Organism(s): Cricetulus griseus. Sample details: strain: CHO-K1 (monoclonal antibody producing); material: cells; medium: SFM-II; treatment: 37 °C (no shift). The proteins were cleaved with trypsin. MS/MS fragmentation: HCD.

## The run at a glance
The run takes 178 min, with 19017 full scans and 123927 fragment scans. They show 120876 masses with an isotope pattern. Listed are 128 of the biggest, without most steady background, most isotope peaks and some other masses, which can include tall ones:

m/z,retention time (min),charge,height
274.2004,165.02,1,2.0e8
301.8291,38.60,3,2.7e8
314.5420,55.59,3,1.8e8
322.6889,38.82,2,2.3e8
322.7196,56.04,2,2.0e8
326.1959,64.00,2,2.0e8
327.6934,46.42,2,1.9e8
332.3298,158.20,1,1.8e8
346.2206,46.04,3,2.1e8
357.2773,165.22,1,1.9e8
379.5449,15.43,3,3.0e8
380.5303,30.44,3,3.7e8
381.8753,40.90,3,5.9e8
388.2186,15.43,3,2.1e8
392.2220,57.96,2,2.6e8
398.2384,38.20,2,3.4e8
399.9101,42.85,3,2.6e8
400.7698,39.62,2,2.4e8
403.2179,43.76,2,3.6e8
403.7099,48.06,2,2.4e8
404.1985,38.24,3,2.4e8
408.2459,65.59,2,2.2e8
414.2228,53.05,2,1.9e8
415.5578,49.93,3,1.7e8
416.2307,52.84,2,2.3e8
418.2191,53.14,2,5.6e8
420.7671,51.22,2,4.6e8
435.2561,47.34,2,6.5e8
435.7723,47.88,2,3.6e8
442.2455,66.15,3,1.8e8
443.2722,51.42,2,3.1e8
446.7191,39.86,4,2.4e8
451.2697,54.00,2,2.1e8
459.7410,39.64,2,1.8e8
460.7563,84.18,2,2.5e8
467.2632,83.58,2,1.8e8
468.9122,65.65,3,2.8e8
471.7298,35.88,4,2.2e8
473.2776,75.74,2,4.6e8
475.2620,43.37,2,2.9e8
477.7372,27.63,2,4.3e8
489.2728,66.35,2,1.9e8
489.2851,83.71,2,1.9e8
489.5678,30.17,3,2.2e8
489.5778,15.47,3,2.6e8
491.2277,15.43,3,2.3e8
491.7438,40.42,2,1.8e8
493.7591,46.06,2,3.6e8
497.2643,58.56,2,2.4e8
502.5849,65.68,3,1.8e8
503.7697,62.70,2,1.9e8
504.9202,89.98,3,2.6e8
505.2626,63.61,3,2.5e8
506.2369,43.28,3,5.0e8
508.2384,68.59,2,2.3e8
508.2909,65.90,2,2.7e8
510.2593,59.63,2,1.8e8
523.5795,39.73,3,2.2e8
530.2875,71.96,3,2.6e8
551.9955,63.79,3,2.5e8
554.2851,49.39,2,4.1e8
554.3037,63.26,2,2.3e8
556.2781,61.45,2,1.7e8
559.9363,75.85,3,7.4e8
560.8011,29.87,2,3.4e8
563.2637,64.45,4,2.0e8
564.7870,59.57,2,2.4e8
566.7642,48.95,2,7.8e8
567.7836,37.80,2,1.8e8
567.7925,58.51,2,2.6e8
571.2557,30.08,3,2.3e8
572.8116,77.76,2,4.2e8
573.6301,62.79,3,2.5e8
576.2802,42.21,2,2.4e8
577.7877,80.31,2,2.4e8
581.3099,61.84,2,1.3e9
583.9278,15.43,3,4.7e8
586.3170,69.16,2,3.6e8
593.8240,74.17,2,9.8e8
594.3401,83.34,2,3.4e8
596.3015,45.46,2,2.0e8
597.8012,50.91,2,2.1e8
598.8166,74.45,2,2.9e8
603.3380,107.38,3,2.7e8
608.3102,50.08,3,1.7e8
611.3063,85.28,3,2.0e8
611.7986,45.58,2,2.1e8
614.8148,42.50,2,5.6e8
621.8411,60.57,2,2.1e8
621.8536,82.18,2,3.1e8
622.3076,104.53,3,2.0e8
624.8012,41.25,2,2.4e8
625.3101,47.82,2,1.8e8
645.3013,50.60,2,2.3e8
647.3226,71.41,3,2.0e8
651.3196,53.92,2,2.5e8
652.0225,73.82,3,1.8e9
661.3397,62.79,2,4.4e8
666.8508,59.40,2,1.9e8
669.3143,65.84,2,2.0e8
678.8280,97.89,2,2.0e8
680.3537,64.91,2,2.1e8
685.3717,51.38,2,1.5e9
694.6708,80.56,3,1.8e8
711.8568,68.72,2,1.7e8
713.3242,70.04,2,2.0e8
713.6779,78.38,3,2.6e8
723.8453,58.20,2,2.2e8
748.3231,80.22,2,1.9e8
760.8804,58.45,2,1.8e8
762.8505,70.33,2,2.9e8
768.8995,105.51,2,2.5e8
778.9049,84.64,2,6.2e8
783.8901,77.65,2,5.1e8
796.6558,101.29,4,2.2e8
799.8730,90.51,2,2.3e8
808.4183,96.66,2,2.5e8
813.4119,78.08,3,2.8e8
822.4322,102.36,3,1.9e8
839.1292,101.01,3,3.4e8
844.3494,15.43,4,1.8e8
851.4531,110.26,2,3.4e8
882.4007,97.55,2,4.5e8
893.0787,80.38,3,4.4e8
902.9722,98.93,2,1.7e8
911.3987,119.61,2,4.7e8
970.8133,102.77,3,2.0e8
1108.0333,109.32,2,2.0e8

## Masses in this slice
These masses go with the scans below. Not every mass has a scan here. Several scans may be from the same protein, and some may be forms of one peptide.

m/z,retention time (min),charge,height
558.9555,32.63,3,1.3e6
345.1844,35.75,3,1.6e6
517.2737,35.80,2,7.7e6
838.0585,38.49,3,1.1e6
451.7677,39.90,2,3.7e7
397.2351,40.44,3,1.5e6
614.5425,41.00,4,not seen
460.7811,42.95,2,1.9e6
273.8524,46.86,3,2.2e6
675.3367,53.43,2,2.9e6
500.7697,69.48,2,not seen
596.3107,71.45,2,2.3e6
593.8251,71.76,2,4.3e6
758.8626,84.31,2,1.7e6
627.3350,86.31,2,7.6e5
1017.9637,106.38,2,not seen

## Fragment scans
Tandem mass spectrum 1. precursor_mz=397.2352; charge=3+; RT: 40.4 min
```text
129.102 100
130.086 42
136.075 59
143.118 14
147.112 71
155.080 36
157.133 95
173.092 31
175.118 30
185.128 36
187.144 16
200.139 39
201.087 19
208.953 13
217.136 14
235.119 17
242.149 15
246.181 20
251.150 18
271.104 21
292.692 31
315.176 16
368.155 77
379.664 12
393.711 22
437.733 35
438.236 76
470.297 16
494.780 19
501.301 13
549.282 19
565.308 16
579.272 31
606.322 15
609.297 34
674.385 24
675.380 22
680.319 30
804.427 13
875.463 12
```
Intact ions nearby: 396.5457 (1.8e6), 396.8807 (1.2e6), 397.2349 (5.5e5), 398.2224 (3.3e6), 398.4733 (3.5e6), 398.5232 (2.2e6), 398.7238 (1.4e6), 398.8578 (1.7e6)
Ion assignments: 129.102: y1-H2O, 130.086: y1-NH3, 136.075: imm(Y), 147.112: y1, 246.181: y2, 292.692: y5++, 470.297: y4-NH3, 606.322: b6
Possible peptides:
1. IKYSGGPQIVK (strong)

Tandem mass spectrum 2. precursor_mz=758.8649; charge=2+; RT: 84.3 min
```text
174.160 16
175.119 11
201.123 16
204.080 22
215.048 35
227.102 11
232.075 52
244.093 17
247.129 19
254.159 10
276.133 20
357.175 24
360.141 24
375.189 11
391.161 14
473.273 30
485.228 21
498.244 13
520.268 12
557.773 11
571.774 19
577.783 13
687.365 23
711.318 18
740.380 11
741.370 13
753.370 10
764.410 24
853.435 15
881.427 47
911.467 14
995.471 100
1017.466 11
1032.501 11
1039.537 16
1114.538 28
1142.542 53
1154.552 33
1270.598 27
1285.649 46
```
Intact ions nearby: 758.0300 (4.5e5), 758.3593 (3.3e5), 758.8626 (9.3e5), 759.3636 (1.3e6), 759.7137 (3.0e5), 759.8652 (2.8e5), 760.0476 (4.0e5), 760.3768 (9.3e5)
Ion assignments: 204.080: a2, 227.102: internal PE, 232.075: b2, 244.093: internal QD, 247.129: y2, 254.159: internal PR, 276.133: internal FQ, 357.175: y3-H2O, 375.189: y3, 391.161: internal FQD, 485.228: b4, 498.244: b9++, 571.774: b10++, 711.318: b6, 853.435: a8, 881.427: b8, 995.471: b9, 1032.501: y9, 1114.538: a10, 1142.542: b10, 1270.598: b11, 1285.649: y11
Possible peptides:
1. AC(cam)PRPEGLNFQDL (very strong)

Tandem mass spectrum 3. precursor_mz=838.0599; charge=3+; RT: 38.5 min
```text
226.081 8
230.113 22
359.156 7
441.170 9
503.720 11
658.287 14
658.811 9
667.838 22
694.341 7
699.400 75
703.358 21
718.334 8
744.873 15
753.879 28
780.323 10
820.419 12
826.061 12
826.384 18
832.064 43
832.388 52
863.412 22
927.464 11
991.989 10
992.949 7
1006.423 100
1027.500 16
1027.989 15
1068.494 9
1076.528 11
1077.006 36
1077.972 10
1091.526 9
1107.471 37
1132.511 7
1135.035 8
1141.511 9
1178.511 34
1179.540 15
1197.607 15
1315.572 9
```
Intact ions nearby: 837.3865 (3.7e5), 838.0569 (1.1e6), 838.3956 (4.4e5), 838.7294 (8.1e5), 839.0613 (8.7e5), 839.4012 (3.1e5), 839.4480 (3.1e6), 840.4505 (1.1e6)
Ion assignments: 226.081: b2-H2O, 441.170: b5-H2O, 503.720: y9++, 658.287: y12++, 667.838: b13++, 694.341: b14-H2O++, 703.358: b14++, 744.873: b15-H2O++, 753.879: b15++, 780.323: y7, 832.064: precursor-H2O+++, 832.388: precursor-NH3+++, 863.412: y16++, 927.464: y17++, 991.989: y18++, 1006.423: y9, 1027.500: y19++, 1091.526: y21++, 1107.471: y10, 1135.035: y22++, 1178.511: y11, 1197.607: b12, 1315.572: y12
Possible peptides:
1. ENSGAAEKPVTIHATPEGTSEAC(cam)R (strong)

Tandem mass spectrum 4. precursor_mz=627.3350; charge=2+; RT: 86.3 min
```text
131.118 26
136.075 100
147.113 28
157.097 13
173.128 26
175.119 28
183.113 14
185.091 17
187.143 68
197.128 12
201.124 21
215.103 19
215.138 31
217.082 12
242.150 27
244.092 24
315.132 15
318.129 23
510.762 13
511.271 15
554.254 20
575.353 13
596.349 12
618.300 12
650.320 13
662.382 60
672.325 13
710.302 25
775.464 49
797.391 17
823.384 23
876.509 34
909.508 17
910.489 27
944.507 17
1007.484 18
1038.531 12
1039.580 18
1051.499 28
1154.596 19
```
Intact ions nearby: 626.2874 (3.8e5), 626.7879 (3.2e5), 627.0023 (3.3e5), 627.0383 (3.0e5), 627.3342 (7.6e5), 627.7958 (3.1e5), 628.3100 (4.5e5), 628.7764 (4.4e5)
Ion assignments: 136.075: imm(Y), 175.119: y1, 215.103: b2, 575.353: y5, 662.382: y6, 775.464: y7, 876.509: y8, 1039.580: y9, 1154.596: y10
Possible peptides:
1. VDYTLSSSLLR (strong)

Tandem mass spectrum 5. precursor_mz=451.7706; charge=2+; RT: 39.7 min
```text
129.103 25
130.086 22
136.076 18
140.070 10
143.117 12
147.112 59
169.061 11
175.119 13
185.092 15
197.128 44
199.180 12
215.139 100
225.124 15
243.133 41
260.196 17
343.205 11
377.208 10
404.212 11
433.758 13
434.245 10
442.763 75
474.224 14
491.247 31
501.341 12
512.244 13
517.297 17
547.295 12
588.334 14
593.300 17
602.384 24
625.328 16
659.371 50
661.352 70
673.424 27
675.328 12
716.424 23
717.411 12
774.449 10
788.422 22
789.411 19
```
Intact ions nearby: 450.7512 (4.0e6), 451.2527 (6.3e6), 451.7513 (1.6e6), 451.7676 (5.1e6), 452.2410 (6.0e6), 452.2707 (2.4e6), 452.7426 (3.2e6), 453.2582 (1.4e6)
Ion assignments: -
Possible peptides: unidentified

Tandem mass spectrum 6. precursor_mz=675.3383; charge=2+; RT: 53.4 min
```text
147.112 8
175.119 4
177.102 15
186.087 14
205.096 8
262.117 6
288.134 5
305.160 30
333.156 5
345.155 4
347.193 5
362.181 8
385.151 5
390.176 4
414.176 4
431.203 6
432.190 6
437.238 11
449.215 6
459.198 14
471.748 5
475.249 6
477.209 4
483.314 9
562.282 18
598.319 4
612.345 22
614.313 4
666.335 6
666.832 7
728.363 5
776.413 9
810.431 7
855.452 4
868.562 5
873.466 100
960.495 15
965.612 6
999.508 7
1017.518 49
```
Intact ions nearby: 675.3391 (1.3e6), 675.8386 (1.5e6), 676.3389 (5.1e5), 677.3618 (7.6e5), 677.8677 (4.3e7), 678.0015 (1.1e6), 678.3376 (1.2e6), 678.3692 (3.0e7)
Ion assignments: 147.112: y1, 177.102: internal GF-CO, 186.087: b3, 205.096: internal GF, 262.117: internal GGF, 305.160: a4, 333.156: b4, 347.193: y3, 362.181: a5, 390.176: b5, 437.238: y8++, 449.215: a6, 459.198: b6-H2O, 471.748: y9-H2O++, 475.249: y4, 477.209: b6, 562.282: y5, 598.319: internal PTLSQA, 666.335: precursor-H2O++, 666.832: precursor-H2O++ isotope, 776.413: y7, 855.452: y8-H2O, 873.466: y8, 960.495: y9, 999.508: y10-H2O, 1017.518: y10
Possible peptides:
1. AGGFGSPTLSQAEK (very strong)

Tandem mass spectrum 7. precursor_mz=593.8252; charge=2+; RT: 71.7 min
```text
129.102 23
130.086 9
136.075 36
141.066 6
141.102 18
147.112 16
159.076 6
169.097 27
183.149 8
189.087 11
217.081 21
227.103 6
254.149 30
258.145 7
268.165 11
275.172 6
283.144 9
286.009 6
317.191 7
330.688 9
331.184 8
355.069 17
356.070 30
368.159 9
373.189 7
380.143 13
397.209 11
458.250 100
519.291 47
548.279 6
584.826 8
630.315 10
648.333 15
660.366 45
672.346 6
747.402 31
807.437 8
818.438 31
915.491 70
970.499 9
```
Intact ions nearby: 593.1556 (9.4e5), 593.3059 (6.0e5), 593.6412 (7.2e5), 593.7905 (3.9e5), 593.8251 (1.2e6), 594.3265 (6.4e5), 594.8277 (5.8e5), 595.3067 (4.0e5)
Ion assignments: 129.102: y1-H2O, 130.086: y1-NH3, 141.066: b2-H2O, 141.102: internal PA-CO, 147.112: y1, 159.076: b2, 169.097: internal PA, 227.103: internal EP, 254.149: b3-H2O, 258.145: y2-NH3, 268.165: internal PAV, 275.172: y2, 397.209: internal PAVE, 458.250: y8++, 519.291: y4, 584.826: precursor-H2O++, 648.333: y5, 747.402: y6, 818.438: y7, 915.491: y8
Possible peptides:
1. GTLPAVEPFQK (very strong)

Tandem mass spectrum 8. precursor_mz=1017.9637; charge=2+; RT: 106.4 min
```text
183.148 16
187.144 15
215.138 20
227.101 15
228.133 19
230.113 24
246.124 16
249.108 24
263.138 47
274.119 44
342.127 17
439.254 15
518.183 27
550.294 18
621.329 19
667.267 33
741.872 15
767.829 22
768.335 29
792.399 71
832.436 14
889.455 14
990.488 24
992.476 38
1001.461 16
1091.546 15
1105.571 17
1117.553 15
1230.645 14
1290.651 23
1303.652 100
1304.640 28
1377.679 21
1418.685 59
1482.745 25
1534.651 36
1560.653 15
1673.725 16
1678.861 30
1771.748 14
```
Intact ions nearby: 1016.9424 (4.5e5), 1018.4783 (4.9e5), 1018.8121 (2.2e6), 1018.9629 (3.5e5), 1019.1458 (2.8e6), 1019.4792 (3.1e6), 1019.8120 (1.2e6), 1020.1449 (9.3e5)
Ion assignments: 246.124: a2, 274.119: b2, 518.183: b4, 832.436: y7, 992.476: y8, 1105.571: y9, 1303.652: y11, 1418.685: y12
Possible peptides:
1. SWEDVDPTIC(cam)SLDEQLK (strong)

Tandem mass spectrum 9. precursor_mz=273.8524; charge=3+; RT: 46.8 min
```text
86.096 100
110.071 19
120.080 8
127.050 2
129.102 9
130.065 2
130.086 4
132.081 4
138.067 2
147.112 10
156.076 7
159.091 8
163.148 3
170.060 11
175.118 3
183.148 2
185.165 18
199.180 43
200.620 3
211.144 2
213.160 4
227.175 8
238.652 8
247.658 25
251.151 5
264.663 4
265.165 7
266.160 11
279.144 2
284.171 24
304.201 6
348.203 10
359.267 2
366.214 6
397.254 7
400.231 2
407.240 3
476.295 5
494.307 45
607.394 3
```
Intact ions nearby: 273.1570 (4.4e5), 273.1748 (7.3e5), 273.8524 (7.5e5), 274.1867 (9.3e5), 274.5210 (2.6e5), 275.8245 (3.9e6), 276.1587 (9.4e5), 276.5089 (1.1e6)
Ion assignments: 86.096: imm(L/I), 110.071: imm(H), 129.102: y1-H2O, 130.086: y1-NH3, 147.112: y1, 183.148: internal LP-CO, 185.165: a2, 199.180: internal LL-CO, 211.144: internal LP, 213.160: b2, 227.175: internal LL, 247.658: y4++, 251.151: internal LH, 266.160: y2-H2O, 284.171: y2, 304.201: y5++, 348.203: internal PLH, 397.254: y3, 476.295: y4-H2O, 494.307: y4, 607.394: y5
Possible peptides:
1. VLLPLHK (very strong)

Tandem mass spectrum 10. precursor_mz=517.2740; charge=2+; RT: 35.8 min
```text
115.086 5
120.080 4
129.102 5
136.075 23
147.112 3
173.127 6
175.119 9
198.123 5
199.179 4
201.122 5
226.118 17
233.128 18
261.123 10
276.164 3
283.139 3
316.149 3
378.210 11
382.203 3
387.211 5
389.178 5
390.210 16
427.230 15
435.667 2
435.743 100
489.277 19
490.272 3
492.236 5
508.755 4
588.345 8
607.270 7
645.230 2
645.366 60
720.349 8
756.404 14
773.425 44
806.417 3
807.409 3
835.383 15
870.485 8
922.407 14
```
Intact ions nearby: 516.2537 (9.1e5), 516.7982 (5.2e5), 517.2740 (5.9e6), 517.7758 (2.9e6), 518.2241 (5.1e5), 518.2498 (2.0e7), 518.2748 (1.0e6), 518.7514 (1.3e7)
Ion assignments: 136.075: imm(Y), 175.119: y1, 198.123: internal PQ-CO, 226.118: internal PQ, 233.128: a2, 261.123: b2, 283.139: internal PQG, 378.210: y7-H2O++, 389.178: b3, 390.210: y3, 427.230: y8-NH3++, 435.743: y8++, 489.277: y4, 588.345: y5, 645.366: y6, 756.404: y7-NH3, 773.425: y7, 870.485: y8
Possible peptides:
1. YPQGVVSQR (very strong)
Probable second peptide in the scan: LSDLDSETR [z=2] - 201.122: b2, 276.164: y2, 316.149: b3, 607.270: y5, 720.349: y6, 835.383: y7, 922.407: y8

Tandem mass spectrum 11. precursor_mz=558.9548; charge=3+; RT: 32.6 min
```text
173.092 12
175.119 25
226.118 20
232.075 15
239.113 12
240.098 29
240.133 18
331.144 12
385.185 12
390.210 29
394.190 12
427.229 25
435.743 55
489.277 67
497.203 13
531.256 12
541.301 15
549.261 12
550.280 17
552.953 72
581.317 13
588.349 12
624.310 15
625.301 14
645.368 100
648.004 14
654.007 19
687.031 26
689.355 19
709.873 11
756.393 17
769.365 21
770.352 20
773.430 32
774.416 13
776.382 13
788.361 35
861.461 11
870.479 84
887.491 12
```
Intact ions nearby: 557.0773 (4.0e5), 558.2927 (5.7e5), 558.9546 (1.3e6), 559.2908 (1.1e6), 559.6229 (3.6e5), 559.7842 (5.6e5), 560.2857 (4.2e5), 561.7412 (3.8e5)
Compared with scan 10, the neutral mass is about 641.31 Da heavier. Recurring here: that scan's y1, y3, y4, y5, y6, y7, y8 and y8++.
Ion assignments: 175.119: y1, 226.118: internal PQ, 239.113: b2-H2O, 240.098: b2-NH3, 390.210: y3, 394.190: b6-H2O++, 427.229: y8-NH3++, 435.743: y8++, 489.277: y4, 497.203: b4-NH3, 552.953: precursor-H2O+++, 581.317: y10++, 588.349: y5, 624.310: b5-H2O, 625.301: b5-NH3, 645.368: y6, 709.873: y12++, 756.393: y7-NH3, 773.430: y7, 788.361: b6-NH3, 870.479: y8
Possible peptides:
1. QQEQKYPQGVVSQR (very strong)

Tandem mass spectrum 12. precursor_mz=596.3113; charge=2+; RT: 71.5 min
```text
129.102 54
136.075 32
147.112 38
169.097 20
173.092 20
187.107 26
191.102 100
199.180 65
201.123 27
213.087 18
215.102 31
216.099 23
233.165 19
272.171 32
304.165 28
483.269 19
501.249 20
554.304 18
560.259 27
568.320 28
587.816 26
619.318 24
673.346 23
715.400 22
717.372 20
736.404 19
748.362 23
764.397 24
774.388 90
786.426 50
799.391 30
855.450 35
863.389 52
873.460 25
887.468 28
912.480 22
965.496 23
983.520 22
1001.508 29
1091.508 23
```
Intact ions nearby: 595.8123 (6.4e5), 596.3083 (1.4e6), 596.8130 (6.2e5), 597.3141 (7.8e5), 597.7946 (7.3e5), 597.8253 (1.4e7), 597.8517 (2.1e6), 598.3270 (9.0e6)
Ion assignments: 173.092: y2-H2O, 191.102: y2, 199.180: a2, 568.320: b5, 715.400: b6, 786.426: b7, 855.450: b8-H2O, 873.460: b8, 983.520: b9-H2O, 1001.508: b9
Possible peptides:
1. IIGHFFASQTA (very strong)

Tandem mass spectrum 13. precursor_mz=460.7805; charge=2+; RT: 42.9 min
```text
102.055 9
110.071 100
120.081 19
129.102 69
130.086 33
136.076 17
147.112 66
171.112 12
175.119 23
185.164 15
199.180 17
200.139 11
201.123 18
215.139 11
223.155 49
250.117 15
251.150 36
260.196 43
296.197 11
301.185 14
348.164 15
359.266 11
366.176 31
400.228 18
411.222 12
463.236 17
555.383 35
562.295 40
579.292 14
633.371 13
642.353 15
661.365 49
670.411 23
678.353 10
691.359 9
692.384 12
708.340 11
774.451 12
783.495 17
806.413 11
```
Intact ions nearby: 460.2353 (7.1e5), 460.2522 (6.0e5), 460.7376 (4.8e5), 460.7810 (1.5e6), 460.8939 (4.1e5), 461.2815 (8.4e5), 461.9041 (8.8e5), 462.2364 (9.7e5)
Ion assignments: 110.071: imm(H), 129.102: y1-H2O, 130.086: y1-NH3, 147.112: y1, 223.155: a2, 251.150: b2, 260.196: y2, 296.197: internal PVV, 348.164: b3-H2O, 359.266: y3, 366.176: b3, 411.222: internal DPVV, 555.383: y5, 562.295: b5, 633.371: a6, 661.365: b6, 670.411: y6, 774.451: b7, 783.495: y7
Possible peptides:
1. HIDPVVLK (very strong)

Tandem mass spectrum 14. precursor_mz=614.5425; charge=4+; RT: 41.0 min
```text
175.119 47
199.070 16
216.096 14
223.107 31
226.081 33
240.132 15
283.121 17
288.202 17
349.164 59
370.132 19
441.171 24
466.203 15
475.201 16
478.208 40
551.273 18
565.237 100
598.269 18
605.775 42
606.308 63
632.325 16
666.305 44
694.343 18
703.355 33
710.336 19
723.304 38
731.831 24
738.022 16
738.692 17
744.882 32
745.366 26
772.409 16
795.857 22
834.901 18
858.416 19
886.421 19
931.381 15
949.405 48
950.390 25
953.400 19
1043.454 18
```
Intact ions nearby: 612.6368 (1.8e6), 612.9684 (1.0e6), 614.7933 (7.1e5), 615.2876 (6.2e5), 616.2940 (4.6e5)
Relative to scan 3, this peptide measures about 57.02 Da lighter. Recurring here: scan 3's b14++. Shifted by that mass, divided by the ion's charge: scan 3's y7 to 723.304, y9 to 949.405, y9++ to 475.201, y16++ to 834.901.
Ion assignments: 175.119: y1, 216.096: a2, 226.081: b2-H2O, 283.121: y5++, 349.164: y3, 370.132: b4-H2O, 441.171: b5-H2O, 466.203: y9-H2O++, 475.201: y9++, 478.208: y4, 565.237: y5, 694.343: b14-H2O++, 703.355: b14++, 723.304: y7, 738.022: y22+++, 744.882: b15-H2O++, 745.366: b15-NH3++, 834.901: y16++, 858.416: b17-NH3++, 886.421: b18-H2O++, 931.381: y9-H2O, 949.405: y9
Possible peptides:
1. ENSGAAEKPVTIHATPEGTSEACR (strong)

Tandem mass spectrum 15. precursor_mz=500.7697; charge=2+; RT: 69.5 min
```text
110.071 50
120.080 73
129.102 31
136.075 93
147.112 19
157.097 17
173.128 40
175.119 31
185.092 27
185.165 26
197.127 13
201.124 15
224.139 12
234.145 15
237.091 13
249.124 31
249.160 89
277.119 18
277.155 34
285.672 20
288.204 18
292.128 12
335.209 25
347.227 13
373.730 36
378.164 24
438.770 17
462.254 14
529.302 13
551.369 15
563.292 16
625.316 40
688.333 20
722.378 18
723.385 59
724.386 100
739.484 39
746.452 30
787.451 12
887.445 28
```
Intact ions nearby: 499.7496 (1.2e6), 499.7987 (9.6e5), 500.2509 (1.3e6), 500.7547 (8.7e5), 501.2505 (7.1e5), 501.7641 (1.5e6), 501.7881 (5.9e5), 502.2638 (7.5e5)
Ion assignments: 129.102: y1-H2O, 136.075: imm(Y), 147.112: y1, 234.145: y2, 249.160: a2, 277.155: b2, 347.227: y3, 378.164: internal VYD, 462.254: y4, 625.316: y5, 724.386: y6, 887.445: y7
Possible peptides:
1. LYVYDLSK (very strong)

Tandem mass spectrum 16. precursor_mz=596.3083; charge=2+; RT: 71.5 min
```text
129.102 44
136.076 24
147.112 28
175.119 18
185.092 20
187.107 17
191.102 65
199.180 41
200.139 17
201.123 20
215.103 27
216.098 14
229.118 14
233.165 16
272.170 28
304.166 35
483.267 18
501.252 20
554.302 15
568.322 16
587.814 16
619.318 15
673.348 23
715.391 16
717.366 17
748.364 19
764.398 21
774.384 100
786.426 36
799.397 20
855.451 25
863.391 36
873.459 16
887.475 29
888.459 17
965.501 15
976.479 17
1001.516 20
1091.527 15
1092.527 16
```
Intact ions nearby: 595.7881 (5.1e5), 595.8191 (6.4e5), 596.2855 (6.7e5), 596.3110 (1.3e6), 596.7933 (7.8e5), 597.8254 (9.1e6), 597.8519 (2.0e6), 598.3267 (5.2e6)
The same precursor as scan 12 and at about the same time. Recurring here: scan 12's b5, b6, b7, b8, b9 and y2.
Ion assignments: 191.102: y2, 199.180: a2, 568.322: b5, 715.391: b6, 786.426: b7, 855.451: b8-H2O, 873.459: b8, 1001.516: b9
Possible peptides:
1. IIGHFFASQTA (very strong)

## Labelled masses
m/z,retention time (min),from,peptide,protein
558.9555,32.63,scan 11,QQEQKYPQGVVSQR,Igf2bp2
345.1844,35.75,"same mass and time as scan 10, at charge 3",YPQGVVSQR,Igf2bp2
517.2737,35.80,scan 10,YPQGVVSQR,Igf2bp2
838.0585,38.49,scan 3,ENSGAAEKPVTIHATPEGTSEAC(cam)R,Igf2bp2
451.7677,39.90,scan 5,not assigned,-
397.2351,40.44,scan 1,IKYSGGPQIVK,Ppp2r5d
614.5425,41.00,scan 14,ENSGAAEKPVTIHATPEGTSEACR,Igf2bp2
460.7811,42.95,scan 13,HIDPVVLK,COMM domain-containing protein 3 (A0A3L7I2B0)
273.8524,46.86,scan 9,VLLPLHK,Ppp2r5d
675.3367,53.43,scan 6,AGGFGSPTLSQAEK,Rpa2
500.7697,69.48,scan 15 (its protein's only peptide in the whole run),LYVYDLSK,Desi1 (rests on one peptide)
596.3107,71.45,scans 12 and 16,IIGHFFASQTA,Igf2bp2
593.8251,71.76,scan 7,GTLPAVEPFQK,DNA-directed RNA polymerases I and III subunit RPAC2 (A0A8C2MRR7)
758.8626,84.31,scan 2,AC(cam)PRPEGLNFQDL,Rpa2
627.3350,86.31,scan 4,VDYTLSSSLLR,Commd4
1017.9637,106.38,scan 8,SWEDVDPTIC(cam)SLDEQLK,Microtubule-associated protein 1S (A0A061IMC6)

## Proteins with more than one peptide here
- Scans 1 and 9: 2 peptides of Serine/threonine-protein phosphatase 2A 56 kDa regulatory subunit (Ppp2r5d, A0A8C2LXC9). These scans cover residues 64-74 and 318-324 of its 594 residues.
- Scans 2 and 6: 2 peptides of Replication protein A 32 kDa subunit (Rpa2, A0A8C2LPI9). These scans cover residues 25-38 and 219-231 of its 271 residues.
- Scans 3, 10, 11, 12, 14 and 16: 4 peptides of Insulin-like growth factor 2 mRNA-binding protein 2 (Igf2bp2, A0A9J7FV91). These scans cover residues 232-255, 582-592 and 605-618 of its 620 residues.